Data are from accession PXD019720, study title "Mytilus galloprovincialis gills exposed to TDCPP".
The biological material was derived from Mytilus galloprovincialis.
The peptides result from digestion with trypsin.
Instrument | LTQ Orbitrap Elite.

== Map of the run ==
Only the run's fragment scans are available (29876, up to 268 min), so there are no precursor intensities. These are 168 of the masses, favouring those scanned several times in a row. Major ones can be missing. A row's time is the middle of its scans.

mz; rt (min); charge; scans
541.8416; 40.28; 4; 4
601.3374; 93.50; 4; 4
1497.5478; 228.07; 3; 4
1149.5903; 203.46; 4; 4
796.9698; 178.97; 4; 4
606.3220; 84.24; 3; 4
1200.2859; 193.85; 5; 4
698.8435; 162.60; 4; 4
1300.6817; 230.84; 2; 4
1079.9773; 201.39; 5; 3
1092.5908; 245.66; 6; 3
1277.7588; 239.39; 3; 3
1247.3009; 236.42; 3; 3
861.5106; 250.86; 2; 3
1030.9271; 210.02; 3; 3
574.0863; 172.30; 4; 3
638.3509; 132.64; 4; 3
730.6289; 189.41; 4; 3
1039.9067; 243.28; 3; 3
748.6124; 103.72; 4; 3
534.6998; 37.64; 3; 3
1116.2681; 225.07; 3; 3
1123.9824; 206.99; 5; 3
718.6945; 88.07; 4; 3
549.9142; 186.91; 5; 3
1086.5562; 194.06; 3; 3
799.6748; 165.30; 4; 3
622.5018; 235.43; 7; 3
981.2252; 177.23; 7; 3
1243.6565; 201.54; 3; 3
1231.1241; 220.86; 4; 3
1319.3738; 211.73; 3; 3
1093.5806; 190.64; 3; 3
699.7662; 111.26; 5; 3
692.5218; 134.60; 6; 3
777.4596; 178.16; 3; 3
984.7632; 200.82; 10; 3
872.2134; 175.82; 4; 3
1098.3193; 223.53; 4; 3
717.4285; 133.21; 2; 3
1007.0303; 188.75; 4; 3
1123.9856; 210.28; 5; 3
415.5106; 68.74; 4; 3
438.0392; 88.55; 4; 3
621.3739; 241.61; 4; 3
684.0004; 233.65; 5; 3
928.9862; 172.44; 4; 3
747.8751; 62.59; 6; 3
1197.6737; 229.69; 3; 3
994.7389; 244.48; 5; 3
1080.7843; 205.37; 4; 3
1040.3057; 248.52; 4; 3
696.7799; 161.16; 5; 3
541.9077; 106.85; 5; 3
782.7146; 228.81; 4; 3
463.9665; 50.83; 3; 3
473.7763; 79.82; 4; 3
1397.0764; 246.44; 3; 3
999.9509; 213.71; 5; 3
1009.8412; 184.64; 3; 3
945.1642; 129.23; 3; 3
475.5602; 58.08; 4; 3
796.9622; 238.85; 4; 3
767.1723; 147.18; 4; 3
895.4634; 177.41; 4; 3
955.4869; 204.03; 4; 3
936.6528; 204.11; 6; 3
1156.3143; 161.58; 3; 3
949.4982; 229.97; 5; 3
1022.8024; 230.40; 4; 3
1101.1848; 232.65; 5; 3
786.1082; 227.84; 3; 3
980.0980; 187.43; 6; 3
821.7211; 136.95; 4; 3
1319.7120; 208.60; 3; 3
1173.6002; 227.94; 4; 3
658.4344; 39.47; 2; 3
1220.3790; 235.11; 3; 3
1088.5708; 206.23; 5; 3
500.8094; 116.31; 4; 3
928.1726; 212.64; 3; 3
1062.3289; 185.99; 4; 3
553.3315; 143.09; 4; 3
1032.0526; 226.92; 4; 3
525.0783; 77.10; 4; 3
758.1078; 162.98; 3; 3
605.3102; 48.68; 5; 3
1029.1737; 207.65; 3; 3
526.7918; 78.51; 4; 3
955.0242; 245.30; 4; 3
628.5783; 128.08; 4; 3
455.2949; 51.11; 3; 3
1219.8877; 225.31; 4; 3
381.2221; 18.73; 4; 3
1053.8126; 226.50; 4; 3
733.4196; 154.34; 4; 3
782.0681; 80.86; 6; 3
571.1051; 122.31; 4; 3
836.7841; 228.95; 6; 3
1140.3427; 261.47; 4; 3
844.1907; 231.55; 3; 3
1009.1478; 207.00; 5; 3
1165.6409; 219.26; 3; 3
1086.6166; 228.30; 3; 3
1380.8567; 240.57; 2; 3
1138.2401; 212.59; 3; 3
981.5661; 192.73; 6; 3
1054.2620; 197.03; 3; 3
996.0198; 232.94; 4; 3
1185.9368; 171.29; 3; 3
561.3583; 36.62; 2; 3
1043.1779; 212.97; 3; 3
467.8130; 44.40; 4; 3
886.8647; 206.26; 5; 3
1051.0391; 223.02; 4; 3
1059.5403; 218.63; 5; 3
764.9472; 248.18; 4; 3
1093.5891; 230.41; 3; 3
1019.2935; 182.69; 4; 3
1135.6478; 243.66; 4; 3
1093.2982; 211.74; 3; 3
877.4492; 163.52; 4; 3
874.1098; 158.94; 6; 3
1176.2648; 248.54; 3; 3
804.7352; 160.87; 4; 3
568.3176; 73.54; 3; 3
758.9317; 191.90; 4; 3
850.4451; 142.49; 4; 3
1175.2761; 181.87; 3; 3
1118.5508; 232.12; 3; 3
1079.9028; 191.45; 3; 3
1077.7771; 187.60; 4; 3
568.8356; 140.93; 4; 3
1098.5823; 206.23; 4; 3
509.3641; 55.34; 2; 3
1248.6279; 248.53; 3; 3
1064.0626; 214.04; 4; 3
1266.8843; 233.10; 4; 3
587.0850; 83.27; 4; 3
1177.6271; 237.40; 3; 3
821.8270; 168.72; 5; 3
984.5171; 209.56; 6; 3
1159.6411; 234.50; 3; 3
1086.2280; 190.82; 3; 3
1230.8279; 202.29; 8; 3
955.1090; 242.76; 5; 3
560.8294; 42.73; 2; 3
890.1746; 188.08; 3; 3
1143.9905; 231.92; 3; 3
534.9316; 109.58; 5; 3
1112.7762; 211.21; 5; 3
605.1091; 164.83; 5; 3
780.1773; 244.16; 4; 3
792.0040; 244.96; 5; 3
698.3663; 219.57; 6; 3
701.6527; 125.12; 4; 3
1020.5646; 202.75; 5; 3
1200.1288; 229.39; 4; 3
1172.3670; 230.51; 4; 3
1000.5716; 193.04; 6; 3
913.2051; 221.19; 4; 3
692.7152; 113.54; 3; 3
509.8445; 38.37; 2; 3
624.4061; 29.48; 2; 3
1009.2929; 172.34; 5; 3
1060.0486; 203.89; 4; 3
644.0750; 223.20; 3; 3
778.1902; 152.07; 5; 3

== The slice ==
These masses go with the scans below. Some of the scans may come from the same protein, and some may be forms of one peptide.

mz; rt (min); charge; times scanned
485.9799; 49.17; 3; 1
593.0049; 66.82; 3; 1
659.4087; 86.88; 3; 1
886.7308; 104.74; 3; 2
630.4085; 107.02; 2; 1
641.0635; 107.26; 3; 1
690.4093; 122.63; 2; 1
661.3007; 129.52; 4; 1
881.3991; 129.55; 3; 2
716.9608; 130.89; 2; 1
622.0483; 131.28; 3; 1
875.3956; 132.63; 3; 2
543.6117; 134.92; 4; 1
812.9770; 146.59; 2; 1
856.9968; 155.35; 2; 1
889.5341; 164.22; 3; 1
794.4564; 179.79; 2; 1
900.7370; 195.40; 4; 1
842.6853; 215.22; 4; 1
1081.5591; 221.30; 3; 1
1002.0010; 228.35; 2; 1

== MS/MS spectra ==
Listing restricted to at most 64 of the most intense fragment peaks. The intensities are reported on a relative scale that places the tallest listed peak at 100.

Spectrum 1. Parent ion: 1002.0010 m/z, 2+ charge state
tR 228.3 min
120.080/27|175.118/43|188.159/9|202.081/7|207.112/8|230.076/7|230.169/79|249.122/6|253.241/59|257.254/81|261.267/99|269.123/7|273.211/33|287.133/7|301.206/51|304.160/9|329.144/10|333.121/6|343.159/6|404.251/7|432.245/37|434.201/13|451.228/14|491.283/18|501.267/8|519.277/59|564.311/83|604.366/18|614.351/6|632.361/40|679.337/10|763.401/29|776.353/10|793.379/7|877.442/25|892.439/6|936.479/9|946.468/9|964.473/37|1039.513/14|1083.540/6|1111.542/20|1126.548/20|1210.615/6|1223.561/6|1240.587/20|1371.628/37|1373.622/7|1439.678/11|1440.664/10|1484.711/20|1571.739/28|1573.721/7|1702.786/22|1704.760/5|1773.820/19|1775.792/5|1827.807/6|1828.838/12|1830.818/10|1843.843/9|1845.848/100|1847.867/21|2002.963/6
Interpreted peaks: 175.118 (y1); 304.160 (y2); 451.228 (y3); 564.311 (y4); 679.337 (y5); 793.379 (y6); 892.439 (y7); 1039.513 (y8); 1126.548 (y9); 1240.587 (y10); 1371.628 (y11); 1484.711 (y12); 1571.739 (y13); 1702.786 (y14); 301.206 (b1); 432.245 (b2); 519.277 (b3); 632.361 (b4); 763.401 (b5); 877.442 (b6); 964.473 (b7); 1111.542 (b8); 1210.615 (b9); 1439.678 (b11); 287.133 (y2-NH3); 434.201 (y3-NH3); 776.353 (y6-NH3); 1223.561 (y10-NH3); 501.267 (b3-H2O); 614.351 (b4-H2O); 946.468 (b7-H2O); 273.211 (a1); 404.251 (a2); 491.283 (a3); 604.366 (a4); 936.479 (a7); 1083.540 (a8); 202.081 (int NS); 230.076 (int ND); 329.144 (int VND); 333.121 (int MNS); 343.159 (int NDI); 120.080 (imm. F); 230.169 (whole tag)
Call: [TMT6plex]-AMSIMNSFVNDIFER
Confidence in the match: firm, 99%
Lower-ranked matches: none
Protein: Histone H2B (H2B, Q6WV89)

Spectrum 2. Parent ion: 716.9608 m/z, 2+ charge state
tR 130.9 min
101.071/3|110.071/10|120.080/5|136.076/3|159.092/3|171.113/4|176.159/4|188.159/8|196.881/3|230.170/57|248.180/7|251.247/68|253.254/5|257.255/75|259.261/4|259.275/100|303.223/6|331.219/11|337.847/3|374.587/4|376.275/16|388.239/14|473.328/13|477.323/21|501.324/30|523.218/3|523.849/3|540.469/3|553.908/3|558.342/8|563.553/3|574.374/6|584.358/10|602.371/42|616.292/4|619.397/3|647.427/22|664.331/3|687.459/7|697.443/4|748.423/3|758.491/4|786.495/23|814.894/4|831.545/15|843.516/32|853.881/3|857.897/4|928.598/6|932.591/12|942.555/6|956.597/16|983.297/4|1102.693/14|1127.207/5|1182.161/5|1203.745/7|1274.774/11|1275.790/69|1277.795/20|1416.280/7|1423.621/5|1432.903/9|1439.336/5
Interpreted peaks: 376.275 (y1); 477.323 (y2); 647.427 (y4); 831.545 (y6); 932.591 (y7); 1102.693 (y9); 331.219 (b1); 388.239 (b2); 501.324 (b3); 602.371 (b4); 786.495 (b6); 843.516 (b7); 956.597 (b8); 584.358 (b4-H2O); 697.443 (b5-H2O); 303.223 (a1); 473.328 (a3); 574.374 (a4); 758.491 (a6); 928.598 (a8); 230.170 (whole tag)
Call: [TMT6plex]-TGLTIAGITK[TMT6plex]
Confidence in the match: firm, 99%
Lower-ranked matches: none
Protein: Talin (MGAL_10B081162, A0A8B6F0P5)

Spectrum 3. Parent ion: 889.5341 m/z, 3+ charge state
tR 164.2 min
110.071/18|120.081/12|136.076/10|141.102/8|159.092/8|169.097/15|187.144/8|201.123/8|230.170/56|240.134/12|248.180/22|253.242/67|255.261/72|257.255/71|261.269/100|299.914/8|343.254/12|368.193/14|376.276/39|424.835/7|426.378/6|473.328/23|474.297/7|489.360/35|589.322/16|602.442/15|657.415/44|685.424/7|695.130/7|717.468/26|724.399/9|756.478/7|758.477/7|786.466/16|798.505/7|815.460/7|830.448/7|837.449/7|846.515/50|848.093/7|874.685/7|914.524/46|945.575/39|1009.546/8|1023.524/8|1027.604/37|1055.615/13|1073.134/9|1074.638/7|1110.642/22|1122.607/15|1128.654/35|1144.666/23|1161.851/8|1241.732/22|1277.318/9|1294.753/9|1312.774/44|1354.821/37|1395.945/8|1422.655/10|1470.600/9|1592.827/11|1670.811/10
Interpreted peaks: 376.276 (y1); 489.360 (y2); 602.442 (y3); 717.468 (y4); 846.515 (y5); 945.575 (y6); 1144.666 (y8); 1312.774 (y10); 685.424 (b4); 786.466 (b5); 914.524 (b6); 1027.604 (b7); 1128.654 (b8); 1241.732 (b9); 1354.821 (b10); 1055.615 (y7-H2O); 1294.753 (y10-H2O); 1110.642 (b8-H2O); 240.134 (int PAA); 368.193 (int PAAQ); 230.170 (whole tag)
Call: VNNK[TMT6plex]TQITILPAAQVEDLIK[TMT6plex]
Confidence in the match: firm, 99%
Lower-ranked matches: none
Protein: Poly [ADP-ribose] polymerase (MGAL_10B060270, A0A8B6H7E1)

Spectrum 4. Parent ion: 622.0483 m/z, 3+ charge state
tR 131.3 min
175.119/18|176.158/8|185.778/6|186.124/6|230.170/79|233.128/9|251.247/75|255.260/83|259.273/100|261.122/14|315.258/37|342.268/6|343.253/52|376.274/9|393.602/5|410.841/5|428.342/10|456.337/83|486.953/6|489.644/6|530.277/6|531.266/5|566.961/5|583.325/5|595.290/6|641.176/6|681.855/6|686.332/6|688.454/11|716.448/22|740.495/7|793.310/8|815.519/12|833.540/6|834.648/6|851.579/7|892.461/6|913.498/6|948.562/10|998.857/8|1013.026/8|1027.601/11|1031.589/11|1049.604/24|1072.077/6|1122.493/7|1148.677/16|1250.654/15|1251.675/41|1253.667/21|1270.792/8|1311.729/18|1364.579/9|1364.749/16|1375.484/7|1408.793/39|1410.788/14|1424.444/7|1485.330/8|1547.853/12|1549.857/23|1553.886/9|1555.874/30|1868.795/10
Interpreted peaks: 175.119 (y1); 833.540 (y5); 948.562 (y6); 1049.604 (y7); 1148.677 (y8); 1311.729 (y9); 1408.793 (y10); 343.253 (b1); 456.337 (b2); 716.448 (b4); 815.519 (b5); 1031.589 (b7); 315.258 (a1); 428.342 (a2); 688.454 (a4); 230.170 (whole tag)
Call: [TMT6plex]-ILPYVTDK[TMT6plex]TISR
Confidence in the match: firm, 99%
Lower-ranked matches: none
Protein: Tektin (MGAL_10B037938, A0A8B6HQ37)

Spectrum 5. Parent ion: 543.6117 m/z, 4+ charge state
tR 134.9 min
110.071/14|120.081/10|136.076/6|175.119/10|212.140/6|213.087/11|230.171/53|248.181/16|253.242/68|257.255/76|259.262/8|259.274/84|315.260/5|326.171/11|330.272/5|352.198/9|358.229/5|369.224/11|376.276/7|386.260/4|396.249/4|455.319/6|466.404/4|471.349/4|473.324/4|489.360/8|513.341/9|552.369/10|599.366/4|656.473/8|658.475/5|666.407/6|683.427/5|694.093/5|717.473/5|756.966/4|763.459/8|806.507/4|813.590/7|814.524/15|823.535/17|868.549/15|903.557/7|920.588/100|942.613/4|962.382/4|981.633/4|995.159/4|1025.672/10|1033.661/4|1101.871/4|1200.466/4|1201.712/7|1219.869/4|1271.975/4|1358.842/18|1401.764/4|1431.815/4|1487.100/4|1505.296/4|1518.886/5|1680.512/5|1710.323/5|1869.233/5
Interpreted peaks: 175.119 (y1); 369.224 (y3); 823.535 (y5); 920.588 (y6); 1033.661 (y7); 1358.842 (y10); 813.590 (b3); 1025.672 (b5); 513.341 (b5²⁺); 352.198 (y3-NH3); 806.507 (y5-NH3); 903.557 (y6-NH3); 315.260 (a1); 326.171 (int LPD); 552.369 (int PPK[TMT6plex]); 683.427 (int K[TMT6plex]LPD); 230.171 (whole tag)
Call: [TMT6plex]-LK[TMT6plex]LPDIIPPK[TMT6plex]PPR
Confidence in the match: firm, 99%
Lower-ranked matches: none
Protein: Myosin XVIII (MGAL_10B019248, A0A8B6FHP7)

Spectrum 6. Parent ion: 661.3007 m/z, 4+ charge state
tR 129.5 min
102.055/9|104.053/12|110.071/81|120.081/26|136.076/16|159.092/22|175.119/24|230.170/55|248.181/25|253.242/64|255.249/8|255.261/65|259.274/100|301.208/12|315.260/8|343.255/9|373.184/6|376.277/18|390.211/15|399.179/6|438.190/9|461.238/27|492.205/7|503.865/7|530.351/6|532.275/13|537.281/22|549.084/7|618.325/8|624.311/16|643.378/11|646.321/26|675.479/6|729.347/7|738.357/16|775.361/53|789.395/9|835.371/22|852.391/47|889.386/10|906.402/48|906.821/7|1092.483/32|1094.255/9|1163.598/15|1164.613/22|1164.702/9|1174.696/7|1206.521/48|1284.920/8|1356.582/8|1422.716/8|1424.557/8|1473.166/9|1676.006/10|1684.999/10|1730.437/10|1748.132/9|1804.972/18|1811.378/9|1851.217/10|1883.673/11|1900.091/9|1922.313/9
Interpreted peaks: 175.119 (y1); 390.211 (y3); 537.281 (y4); 624.311 (y5); 738.357 (y6); 852.391 (y7); 301.208 (b1); 461.238 (b2); 532.275 (b3); 646.321 (b4); 775.361 (b5); 906.402 (b6); 1092.483 (b7); 1206.521 (b8); 373.184 (y3-NH3); 835.371 (y7-NH3); 618.325 (a4); 399.179 (int NHF); 438.190 (int WNH); 102.055 (imm. E); 104.053 (imm. M); 110.071 (imm. H); 120.081 (imm. F); 159.092 (imm. W); 230.170 (whole tag)
Call: [TMT6plex]-AC[Carbamidomethyl]ANEMWNHFNSVNNSFNTR
Confidence in the match: firm, 99%
Lower-ranked matches: none
Protein: Tektin (MGAL_10B037938, A0A8B6HQ37)

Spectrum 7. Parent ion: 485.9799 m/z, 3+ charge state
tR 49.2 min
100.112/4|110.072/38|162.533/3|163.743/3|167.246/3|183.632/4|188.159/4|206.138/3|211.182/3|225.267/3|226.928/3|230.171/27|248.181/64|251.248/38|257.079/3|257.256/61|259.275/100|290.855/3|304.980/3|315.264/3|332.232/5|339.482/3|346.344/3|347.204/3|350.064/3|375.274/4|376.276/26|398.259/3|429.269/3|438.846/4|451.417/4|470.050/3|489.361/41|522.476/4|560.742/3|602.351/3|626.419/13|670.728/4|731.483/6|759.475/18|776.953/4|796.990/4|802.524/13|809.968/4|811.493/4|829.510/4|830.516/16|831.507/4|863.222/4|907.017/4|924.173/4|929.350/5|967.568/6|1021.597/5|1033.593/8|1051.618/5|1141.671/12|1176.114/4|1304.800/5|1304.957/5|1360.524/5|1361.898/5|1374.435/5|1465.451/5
Interpreted peaks: 376.276 (y1); 489.361 (y2); 626.419 (y3); 830.516 (b4); 967.568 (b5); 802.524 (a4); 110.072 (imm. H); 230.171 (whole tag)
Call: [TMT6plex]-GAK[TMT6plex]DHIK[TMT6plex]
Confidence in the match: speculative, 25%
Lower-ranked matches: none
Protein: Uncharacterized protein (MGAL_10B018378, A0A8B6EU78), if the peptide is right

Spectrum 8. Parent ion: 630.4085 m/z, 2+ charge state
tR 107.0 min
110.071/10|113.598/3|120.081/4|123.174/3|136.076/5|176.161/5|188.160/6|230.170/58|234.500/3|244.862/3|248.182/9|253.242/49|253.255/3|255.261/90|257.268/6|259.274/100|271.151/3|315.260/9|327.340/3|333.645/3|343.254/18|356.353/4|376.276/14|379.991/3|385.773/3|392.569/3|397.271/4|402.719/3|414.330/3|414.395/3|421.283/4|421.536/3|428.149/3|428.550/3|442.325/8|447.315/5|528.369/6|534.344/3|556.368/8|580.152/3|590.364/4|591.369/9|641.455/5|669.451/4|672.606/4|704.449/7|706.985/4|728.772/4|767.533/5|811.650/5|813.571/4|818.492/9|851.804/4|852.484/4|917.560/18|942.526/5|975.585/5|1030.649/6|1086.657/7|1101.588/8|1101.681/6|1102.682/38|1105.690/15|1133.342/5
Interpreted peaks: 376.276 (y1); 447.315 (y2); 534.344 (y3); 591.369 (y4); 704.449 (y5); 818.492 (y6); 917.560 (y7); 343.254 (b1); 442.325 (b2); 556.368 (b3); 669.451 (b4); 315.260 (a1); 414.330 (a2); 528.369 (a3); 641.455 (a4); 230.170 (whole tag)
Call: [TMT6plex]-IVNLGSAK[TMT6plex]
Confidence in the match: firm, 99%
Lower-ranked matches: none
Protein: PHD finger-like domain-containing protein 5A (MGAL_10B052973, A0A8B6FLK5)

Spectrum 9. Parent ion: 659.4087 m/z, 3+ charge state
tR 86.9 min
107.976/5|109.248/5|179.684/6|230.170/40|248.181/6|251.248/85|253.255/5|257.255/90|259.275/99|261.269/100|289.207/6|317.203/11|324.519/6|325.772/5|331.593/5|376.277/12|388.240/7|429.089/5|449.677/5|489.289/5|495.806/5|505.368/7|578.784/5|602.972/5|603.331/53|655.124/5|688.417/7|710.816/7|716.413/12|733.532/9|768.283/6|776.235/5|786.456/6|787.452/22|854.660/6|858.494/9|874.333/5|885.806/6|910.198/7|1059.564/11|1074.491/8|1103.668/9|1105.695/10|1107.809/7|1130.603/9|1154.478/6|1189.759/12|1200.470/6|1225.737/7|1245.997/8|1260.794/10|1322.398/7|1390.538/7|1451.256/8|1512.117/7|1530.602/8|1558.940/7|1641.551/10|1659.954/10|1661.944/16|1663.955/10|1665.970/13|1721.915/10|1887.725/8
Interpreted peaks: 376.277 (y1); 733.532 (y2); 1189.759 (y7); 1260.794 (y8); 317.203 (b1); 388.240 (b2); 489.289 (b3); 603.331 (b4); 716.413 (b5); 787.452 (b6); 858.494 (b7); 1059.564 (b9); 1130.603 (b10); 289.207 (a1); 688.417 (a5); 230.170 (whole tag)
Call: [TMT6plex]-SATNIAASNALK[TMT6plex]K[TMT6plex]
Confidence in the match: firm, 99%
Lower-ranked matches: none
Protein: Talin (MGAL_10B081162, A0A8B6F0P5)

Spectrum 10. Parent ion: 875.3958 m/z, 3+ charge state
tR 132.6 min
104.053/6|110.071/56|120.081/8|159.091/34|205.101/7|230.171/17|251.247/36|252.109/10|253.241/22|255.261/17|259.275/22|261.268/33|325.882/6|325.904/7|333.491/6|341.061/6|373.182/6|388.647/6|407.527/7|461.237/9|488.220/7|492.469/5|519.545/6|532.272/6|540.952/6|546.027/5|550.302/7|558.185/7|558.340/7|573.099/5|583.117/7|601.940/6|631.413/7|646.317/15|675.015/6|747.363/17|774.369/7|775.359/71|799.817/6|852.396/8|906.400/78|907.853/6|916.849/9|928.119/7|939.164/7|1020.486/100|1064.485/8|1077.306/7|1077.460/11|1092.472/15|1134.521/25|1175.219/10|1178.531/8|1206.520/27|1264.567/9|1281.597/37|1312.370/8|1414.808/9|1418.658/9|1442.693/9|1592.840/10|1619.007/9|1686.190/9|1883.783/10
Relative to scan 6, the neutral mass is about 18.01 Da lighter. Recurring here: scan 6's b2, b3, b4, b5, b6, b7, b8 and y7.
Interpreted peaks: 852.396 (y7); 1020.486 (y9); 1134.521 (y10); 1281.597 (y11); 1418.658 (y12); 461.237 (b2); 532.272 (b3); 646.317 (b4); 775.359 (b5); 906.400 (b6); 1092.472 (b7); 1206.520 (b8); 373.182 (y3-NH3); 1264.567 (y11-NH3); 747.363 (a5); 1064.485 (a7); 1178.531 (a8); 252.109 (int NH); 104.053 (imm. M); 110.071 (imm. H); 120.081 (imm. F); 159.091 (imm. W); 230.171 (whole tag)
Call: [TMT6plex]-AC[Carbamidomethyl]ANEMWNHFNS[Dehydrated]VNNSFNTR
Confidence in the match: good, 85%
Lower-ranked matches: none
Protein: Tektin (MGAL_10B037938, A0A8B6HQ37)

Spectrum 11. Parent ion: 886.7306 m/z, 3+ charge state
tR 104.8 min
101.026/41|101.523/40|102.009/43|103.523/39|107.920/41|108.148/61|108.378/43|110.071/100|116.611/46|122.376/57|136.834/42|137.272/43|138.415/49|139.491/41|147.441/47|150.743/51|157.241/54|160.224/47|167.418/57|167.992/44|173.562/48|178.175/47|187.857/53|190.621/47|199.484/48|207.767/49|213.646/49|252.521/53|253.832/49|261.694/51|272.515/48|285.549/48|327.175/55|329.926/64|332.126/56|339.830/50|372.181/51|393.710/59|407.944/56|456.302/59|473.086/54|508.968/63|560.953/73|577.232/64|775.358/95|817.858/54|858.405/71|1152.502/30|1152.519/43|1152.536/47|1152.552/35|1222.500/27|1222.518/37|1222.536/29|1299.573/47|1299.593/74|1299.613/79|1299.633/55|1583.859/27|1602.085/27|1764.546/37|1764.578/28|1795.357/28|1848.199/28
Interpreted peaks: 1152.536 (y10); 1299.613 (y11); 775.358 (b5); 1222.518 (b8); 110.071 (imm. H)
Call: [TMT6plex]-AC[Carbamidomethyl]ANEM[Oxidation]WNHFNSVNNSFNTR
Confidence in the match: tentative, 60%
Lower-ranked matches: none
Protein: Tektin (MGAL_10B037938, A0A8B6HQ37), if the peptide is right

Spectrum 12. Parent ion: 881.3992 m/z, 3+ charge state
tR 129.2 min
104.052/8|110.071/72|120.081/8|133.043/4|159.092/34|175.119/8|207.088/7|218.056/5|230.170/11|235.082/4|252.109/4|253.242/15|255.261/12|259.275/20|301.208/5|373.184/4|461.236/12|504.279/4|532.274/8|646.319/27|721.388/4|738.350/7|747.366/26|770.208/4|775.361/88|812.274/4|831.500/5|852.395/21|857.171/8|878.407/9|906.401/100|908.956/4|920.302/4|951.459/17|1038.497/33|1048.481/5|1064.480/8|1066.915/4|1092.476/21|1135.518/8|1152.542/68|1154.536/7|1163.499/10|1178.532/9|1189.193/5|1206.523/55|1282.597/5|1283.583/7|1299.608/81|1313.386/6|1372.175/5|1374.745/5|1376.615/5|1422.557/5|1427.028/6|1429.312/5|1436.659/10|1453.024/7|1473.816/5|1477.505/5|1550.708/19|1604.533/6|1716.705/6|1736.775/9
The same neutral mass as scan 6, in a different charge state and at about the same time. The peaks in common include scan 6's b4, b5, b6, b7, b8, y1, y6 and y7.
Interpreted peaks: 175.119 (y1); 738.350 (y6); 852.395 (y7); 951.459 (y8); 1038.497 (y9); 1152.542 (y10); 1299.608 (y11); 1436.659 (y12); 1550.708 (y13); 1736.775 (y14); 301.208 (b1); 461.236 (b2); 532.274 (b3); 646.319 (b4); 775.361 (b5); 906.401 (b6); 1092.476 (b7); 1206.523 (b8); 373.184 (y3-NH3); 1135.518 (y10-NH3); 1282.597 (y11-NH3); 504.279 (a3); 747.366 (a5); 878.407 (a6); 1064.480 (a7); 1178.532 (a8); 252.109 (int NH); 104.052 (imm. M); 110.071 (imm. H); 120.081 (imm. F); 133.043 (imm. C(cam)); 159.092 (imm. W); 230.170 (whole tag)
Call: [TMT6plex]-AC[Carbamidomethyl]ANEMWNHFNSVNNSFNTR
Confidence in the match: firm, 99%
Lower-ranked matches: none
Protein: Tektin (MGAL_10B037938, A0A8B6HQ37)

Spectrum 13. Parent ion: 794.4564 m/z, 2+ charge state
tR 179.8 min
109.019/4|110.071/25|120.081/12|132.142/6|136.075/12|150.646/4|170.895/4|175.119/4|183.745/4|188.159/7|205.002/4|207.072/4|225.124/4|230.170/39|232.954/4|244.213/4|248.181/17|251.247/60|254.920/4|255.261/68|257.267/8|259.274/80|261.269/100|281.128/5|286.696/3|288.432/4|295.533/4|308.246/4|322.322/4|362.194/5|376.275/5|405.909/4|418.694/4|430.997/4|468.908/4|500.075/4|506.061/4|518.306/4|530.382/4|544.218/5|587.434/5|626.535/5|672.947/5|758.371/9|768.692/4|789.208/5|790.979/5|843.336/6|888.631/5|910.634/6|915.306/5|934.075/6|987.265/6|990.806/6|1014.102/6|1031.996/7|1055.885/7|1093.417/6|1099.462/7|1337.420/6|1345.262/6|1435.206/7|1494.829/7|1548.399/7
Interpreted peaks: no ion series assigned
Call: not identified

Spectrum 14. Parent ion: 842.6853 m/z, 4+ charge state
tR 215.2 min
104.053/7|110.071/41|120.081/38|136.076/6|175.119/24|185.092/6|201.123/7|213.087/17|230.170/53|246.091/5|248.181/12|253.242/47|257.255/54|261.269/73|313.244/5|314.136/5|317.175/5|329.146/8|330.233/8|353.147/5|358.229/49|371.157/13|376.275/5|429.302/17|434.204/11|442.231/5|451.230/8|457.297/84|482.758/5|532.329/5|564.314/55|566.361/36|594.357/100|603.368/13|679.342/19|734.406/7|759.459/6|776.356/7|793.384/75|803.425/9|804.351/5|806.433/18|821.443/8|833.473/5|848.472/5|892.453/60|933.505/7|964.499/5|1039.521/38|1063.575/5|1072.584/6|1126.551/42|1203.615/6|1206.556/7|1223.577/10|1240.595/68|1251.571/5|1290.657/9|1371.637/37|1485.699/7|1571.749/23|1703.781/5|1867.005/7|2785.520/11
Against scan 1, the neutral mass is about 1364.72 Da heavier. Recurring here: that scan's y5, y6, y7, y8, y9, y10, y11 and y13.
Interpreted peaks: 175.119 (y1); 451.230 (y3); 564.314 (y4); 679.342 (y5); 793.384 (y6); 892.453 (y7); 1039.521 (y8); 1126.551 (y9); 1240.595 (y10); 1371.637 (y11); 1571.749 (y13); 358.229 (b1); 457.297 (b2); 594.357 (b3); 806.433 (b5); 964.499 (b7); 482.758 (b7²⁺); 1063.575 (b8); 833.473 (b12²⁺); 434.204 (y3-NH3); 776.356 (y6-NH3); 1223.577 (y10-NH3); 933.505 (b14-H2O²⁺); 330.233 (a1); 429.302 (a2); 566.361 (a3); 185.092 (int PD-CO); 201.123 (int SI); 213.087 (int PD); 246.091 (int MN); 314.136 (int PDT); 329.146 (int VND); 371.157 (int PDTG); 442.231 (int VNDI); 532.329 (int SSK[TMT6plex]); 603.368 (int SSK[TMT6plex]A); 104.053 (imm. M); 110.071 (imm. H); 120.081 (imm. F); 230.170 (whole tag)
Call: [TMT6plex]-QVHPDTGVSSK[TMT6plex]AMSIMNSFVNDIFER
Confidence in the match: firm, 99%
Lower-ranked matches: none
Protein: Histone H2B (H2B, Q6WV89)

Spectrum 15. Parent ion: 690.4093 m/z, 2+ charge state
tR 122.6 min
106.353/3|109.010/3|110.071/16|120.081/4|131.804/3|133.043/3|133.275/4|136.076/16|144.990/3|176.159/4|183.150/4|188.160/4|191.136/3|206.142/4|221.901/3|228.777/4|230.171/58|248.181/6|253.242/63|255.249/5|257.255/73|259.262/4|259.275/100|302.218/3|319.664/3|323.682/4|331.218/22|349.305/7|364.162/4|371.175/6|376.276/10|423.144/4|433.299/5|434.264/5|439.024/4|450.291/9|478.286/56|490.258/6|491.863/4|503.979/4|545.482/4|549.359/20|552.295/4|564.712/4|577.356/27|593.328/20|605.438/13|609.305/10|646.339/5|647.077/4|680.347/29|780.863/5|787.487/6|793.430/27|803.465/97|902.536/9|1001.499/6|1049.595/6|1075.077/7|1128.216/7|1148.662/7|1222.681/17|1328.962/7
Interpreted peaks: 376.276 (y1); 433.299 (y2); 593.328 (y3); 803.465 (y5); 902.536 (y6); 1049.595 (y7); 331.218 (b1); 478.286 (b2); 577.356 (b3); 787.487 (b5); 450.291 (a2); 549.359 (a3); 371.175 (int PLC[Carbamidomethyl]); 120.081 (imm. F); 133.043 (imm. C(cam)); 230.171 (whole tag)
Call: [TMT6plex]-TFVPLC[Carbamidomethyl]GK[TMT6plex]
Confidence in the match: firm, 99%
Lower-ranked matches: none
Protein: thiopurine S-methyltransferase (MGAL_10B058046, A0A8B6FS95)

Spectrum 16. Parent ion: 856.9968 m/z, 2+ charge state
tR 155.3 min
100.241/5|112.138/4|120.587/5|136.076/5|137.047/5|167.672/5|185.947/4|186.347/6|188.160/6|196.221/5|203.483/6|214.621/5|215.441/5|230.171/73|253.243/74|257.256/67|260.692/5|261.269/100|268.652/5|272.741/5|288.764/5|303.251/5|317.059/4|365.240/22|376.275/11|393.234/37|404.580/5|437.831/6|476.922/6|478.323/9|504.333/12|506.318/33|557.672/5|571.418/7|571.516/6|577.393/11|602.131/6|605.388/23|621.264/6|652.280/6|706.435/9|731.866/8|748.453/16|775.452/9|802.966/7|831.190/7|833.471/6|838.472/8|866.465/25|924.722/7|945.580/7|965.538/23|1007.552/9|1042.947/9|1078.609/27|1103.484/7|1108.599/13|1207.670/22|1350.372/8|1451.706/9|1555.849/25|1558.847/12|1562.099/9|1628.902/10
Interpreted peaks: 376.275 (y1); 504.333 (y2); 748.453 (y4); 1007.552 (y6); 1108.599 (y7); 1207.670 (y8); 393.234 (b1); 506.318 (b2); 605.388 (b3); 706.435 (b4); 866.465 (b5); 965.538 (b6); 1078.609 (b7); 365.240 (a1); 478.323 (a2); 577.393 (a3); 838.472 (a5); 136.076 (imm. Y); 230.171 (whole tag)
Call: [TMT6plex]-YIVTC[Carbamidomethyl]VIMQK[TMT6plex]
Confidence in the match: firm, 99%
Lower-ranked matches: none
Protein: Dynein light chain Tctex-type 1 (MGAL_10B064678, A0A8B6CNS6)

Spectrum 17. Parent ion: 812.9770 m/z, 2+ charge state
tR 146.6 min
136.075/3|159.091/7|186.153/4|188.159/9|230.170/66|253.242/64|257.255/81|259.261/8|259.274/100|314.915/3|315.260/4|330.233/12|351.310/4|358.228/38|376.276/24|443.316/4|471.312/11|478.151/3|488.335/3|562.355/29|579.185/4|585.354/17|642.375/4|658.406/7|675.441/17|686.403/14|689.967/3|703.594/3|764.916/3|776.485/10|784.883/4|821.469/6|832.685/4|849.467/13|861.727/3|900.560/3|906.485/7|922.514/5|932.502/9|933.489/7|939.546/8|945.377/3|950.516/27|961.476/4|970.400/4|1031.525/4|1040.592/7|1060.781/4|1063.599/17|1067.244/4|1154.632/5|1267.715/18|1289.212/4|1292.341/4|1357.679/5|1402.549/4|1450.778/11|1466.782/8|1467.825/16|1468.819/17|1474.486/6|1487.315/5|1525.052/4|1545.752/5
Interpreted peaks: 376.276 (y1); 562.355 (y2); 675.441 (y3); 776.485 (y4); 939.546 (y5); 1040.592 (y6); 1154.632 (y7); 1267.715 (y8); 358.228 (b1); 471.312 (b2); 585.354 (b3); 686.403 (b4); 849.467 (b5); 950.516 (b6); 1063.599 (b7); 658.406 (y3-NH3); 922.514 (y5-NH3); 932.502 (b6-H2O); 933.489 (b6-NH3); 330.233 (a1); 443.316 (a2); 821.469 (a5); 136.075 (imm. Y); 159.091 (imm. W); 230.170 (whole tag)
Call: [TMT6plex]-QLNTYTLWK[TMT6plex]
Confidence in the match: firm, 99%
Lower-ranked matches: none
Protein: cathepsin X (MGAL_10B003539, A0A8B6BG46)

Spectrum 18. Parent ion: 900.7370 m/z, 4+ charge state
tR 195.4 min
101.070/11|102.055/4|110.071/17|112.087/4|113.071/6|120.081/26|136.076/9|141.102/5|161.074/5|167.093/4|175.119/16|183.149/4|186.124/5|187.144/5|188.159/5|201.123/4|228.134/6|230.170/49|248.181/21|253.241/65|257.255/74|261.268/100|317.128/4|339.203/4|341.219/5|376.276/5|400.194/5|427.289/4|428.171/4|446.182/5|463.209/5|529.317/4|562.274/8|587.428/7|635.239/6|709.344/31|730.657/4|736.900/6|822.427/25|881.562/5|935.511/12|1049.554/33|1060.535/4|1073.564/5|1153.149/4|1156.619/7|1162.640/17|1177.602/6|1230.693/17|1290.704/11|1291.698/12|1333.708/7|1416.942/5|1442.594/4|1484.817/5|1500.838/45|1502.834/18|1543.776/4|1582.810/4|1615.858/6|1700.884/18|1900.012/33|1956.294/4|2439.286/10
Interpreted peaks: 175.119 (y1); 463.209 (y3); 562.274 (y4); 709.344 (y5); 822.427 (y6); 935.511 (y7); 1049.554 (y8); 1162.640 (y9); 1290.704 (y10); 1500.838 (y12); 1615.858 (y13); 1900.012 (y15); 587.428 (b1); 881.562 (b3); 1230.693 (b6); 736.900 (b8²⁺); 446.182 (y3-NH3); 339.203 (int PIQ); 341.219 (int LNL); 400.194 (int DQR); 101.070 (imm. Q); 112.087 (imm. R-NH3); 120.081 (imm. F); 230.170 (whole tag); 1291.698 (y10+i)
Call: [TMT6plex]-K[TMT6plex]FFFSDQNIDQRDPIQLNLLFVQC[Carbamidomethyl]R
Confidence in the match: firm, 99%
Lower-ranked matches: none
Protein: Talin (MGAL_10B081162, A0A8B6F0P5)

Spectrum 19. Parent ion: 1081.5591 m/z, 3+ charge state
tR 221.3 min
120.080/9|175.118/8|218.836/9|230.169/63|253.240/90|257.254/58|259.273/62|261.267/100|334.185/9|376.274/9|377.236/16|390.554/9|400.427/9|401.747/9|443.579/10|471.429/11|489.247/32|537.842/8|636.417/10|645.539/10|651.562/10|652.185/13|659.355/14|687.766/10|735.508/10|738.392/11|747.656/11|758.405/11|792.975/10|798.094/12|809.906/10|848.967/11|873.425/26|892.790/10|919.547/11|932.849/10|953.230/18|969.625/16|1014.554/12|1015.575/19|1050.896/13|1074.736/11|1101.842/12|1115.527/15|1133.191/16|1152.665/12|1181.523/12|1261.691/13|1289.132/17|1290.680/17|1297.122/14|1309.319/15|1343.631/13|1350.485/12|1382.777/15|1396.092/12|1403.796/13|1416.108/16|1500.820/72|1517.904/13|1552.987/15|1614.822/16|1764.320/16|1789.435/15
Compared with scan 18, this peptide measures about 357.26 Da lighter. The peaks in common include that scan's y1, y10 and y12. Shifted by that mass: scan 18's b6 to 873.425 (b5 here).
Interpreted peaks: 175.118 (y1); 1290.680 (y10); 1403.796 (y11); 1500.820 (y12); 377.236 (b1); 758.405 (b4); 873.425 (b5); 1115.527 (b7); 1343.631 (b9); 120.080 (imm. F); 230.169 (whole tag)
Call: [TMT6plex]-FFFSDQNIDQRDPIQLNLLFVQC[Carbamidomethyl]R
Confidence in the match: good, 90%
Lower-ranked matches: none
Protein: Talin (MGAL_10B081162, A0A8B6F0P5)

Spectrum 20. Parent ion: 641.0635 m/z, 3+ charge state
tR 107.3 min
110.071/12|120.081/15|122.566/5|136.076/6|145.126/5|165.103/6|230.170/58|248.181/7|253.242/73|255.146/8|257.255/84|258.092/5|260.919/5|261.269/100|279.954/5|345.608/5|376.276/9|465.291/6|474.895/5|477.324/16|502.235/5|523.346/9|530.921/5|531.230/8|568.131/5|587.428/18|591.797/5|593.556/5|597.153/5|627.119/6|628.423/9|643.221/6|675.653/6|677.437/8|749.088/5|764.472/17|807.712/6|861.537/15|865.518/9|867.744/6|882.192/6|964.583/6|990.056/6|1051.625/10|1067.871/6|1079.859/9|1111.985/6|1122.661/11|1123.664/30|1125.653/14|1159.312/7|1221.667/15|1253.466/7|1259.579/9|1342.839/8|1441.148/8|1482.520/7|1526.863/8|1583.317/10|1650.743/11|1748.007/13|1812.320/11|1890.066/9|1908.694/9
Interpreted peaks: 376.276 (y1); 477.324 (y2); 677.437 (y4); 764.472 (y5); 865.518 (y6); 964.583 (y7); 1221.667 (y9); 587.428 (b1); 230.170 (whole tag)
Call: [TMT6plex]-K[TMT6plex]IPC[Carbamidomethyl]VTSSLTK[TMT6plex]
Confidence in the match: good, 90%
Lower-ranked matches: none
Protein: Caspase 7 (MGAL_10B013754, A0A8B6CGA6)

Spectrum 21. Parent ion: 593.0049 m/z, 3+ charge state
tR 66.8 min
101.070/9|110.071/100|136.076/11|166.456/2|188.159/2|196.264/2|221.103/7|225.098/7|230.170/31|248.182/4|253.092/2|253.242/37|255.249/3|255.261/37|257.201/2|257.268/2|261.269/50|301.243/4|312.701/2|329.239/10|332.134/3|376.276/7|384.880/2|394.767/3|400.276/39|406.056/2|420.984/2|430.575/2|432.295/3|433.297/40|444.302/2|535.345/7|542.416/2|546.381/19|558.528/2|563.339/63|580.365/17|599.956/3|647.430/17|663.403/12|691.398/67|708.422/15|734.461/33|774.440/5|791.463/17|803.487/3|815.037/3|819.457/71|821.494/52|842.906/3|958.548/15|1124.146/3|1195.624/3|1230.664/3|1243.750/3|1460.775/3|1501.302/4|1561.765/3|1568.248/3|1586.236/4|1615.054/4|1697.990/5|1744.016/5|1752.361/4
Interpreted peaks: 376.276 (y1); 433.297 (y2); 546.381 (y3); 647.430 (y4); 734.461 (y5); 821.494 (y6); 958.548 (y7); 329.239 (b1); 400.276 (b2); 563.339 (b3); 691.398 (b4); 819.457 (b5); 803.487 (y6-H2O); 301.243 (a1); 535.345 (a3); 663.403 (a4); 791.463 (a5); 225.098 (int HS); 101.070 (imm. Q); 110.071 (imm. H); 136.076 (imm. Y); 230.170 (whole tag)
Call: [TMT6plex]-VAYQQHSSTLGK[TMT6plex]
Confidence in the match: firm, 99%
Lower-ranked matches: none
Protein: Septin (MGAL_10B044968, A0A8B6BFN0)

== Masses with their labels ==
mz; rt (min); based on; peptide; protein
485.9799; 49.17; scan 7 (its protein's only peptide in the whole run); [TMT6plex]-GAK[TMT6plex]DHIK[TMT6plex] (only a guess); Uncharacterized protein (A0A8B6EU78), if the peptide is right (rests on one peptide)
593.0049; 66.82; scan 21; [TMT6plex]-VAYQQHSSTLGK[TMT6plex]; Septin (A0A8B6BFN0)
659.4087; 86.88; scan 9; [TMT6plex]-SATNIAASNALK[TMT6plex]K[TMT6plex]; Talin (A0A8B6F0P5)
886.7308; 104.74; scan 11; [TMT6plex]-AC[Carbamidomethyl]ANEM[Oxidation]WNHFNSVNNSFNTR (uncertain); Tektin (A0A8B6HQ37), if the peptide is right
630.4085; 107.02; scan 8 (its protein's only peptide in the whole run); [TMT6plex]-IVNLGSAK[TMT6plex]; PHD finger-like domain-containing protein 5A (A0A8B6FLK5) (rests on one peptide)
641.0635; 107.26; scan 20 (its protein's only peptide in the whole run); [TMT6plex]-K[TMT6plex]IPC[Carbamidomethyl]VTSSLTK[TMT6plex]; Caspase 7 (A0A8B6CGA6) (rests on one peptide)
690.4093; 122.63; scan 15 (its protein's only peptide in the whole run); [TMT6plex]-TFVPLC[Carbamidomethyl]GK[TMT6plex]; thiopurine S-methyltransferase (A0A8B6FS95) (rests on one peptide)
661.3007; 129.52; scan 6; [TMT6plex]-AC[Carbamidomethyl]ANEMWNHFNSVNNSFNTR; Tektin (A0A8B6HQ37)
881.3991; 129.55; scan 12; [TMT6plex]-AC[Carbamidomethyl]ANEMWNHFNSVNNSFNTR; Tektin (A0A8B6HQ37)
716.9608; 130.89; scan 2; [TMT6plex]-TGLTIAGITK[TMT6plex]; Talin (A0A8B6F0P5)
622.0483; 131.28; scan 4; [TMT6plex]-ILPYVTDK[TMT6plex]TISR; Tektin (A0A8B6HQ37)
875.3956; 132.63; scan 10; [TMT6plex]-AC[Carbamidomethyl]ANEMWNHFNS[Dehydrated]VNNSFNTR; Tektin (A0A8B6HQ37)
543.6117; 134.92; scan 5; [TMT6plex]-LK[TMT6plex]LPDIIPPK[TMT6plex]PPR; Myosin XVIII (A0A8B6FHP7)
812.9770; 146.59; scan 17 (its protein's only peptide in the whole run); [TMT6plex]-QLNTYTLWK[TMT6plex]; cathepsin X (A0A8B6BG46) (rests on one peptide)
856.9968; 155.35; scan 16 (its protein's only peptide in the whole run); [TMT6plex]-YIVTC[Carbamidomethyl]VIMQK[TMT6plex]; Dynein light chain Tctex-type 1 (A0A8B6CNS6) (rests on one peptide)
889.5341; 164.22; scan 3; VNNK[TMT6plex]TQITILPAAQVEDLIK[TMT6plex]; Poly [ADP-ribose] polymerase (A0A8B6H7E1)
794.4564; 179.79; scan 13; no label; -
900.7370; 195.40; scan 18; [TMT6plex]-K[TMT6plex]FFFSDQNIDQRDPIQLNLLFVQC[Carbamidomethyl]R; Talin (A0A8B6F0P5)
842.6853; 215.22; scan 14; [TMT6plex]-QVHPDTGVSSK[TMT6plex]AMSIMNSFVNDIFER; H2B
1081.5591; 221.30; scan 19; [TMT6plex]-FFFSDQNIDQRDPIQLNLLFVQC[Carbamidomethyl]R; Talin (A0A8B6F0P5)
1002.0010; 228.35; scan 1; [TMT6plex]-AMSIMNSFVNDIFER; H2B

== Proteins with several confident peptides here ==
- Scans 1 and 14: 2 peptides of Histone H2B (H2B, Q6WV89). These scans cover residues 46-71 of its 124 residues.
- Scans 2, 9, 18 and 19: 4 peptides of Talin (MGAL_10B081162, A0A8B6F0P5). These scans cover residues 199-223, 913-925 and 1297-1306 of its 1510 residues.
- Scans 4, 6, 10 and 12: 2 peptides of Tektin (MGAL_10B037938, A0A8B6HQ37). These scans cover residues 48-59 and 325-344 of its 489 residues. Scan 11 may belong here too.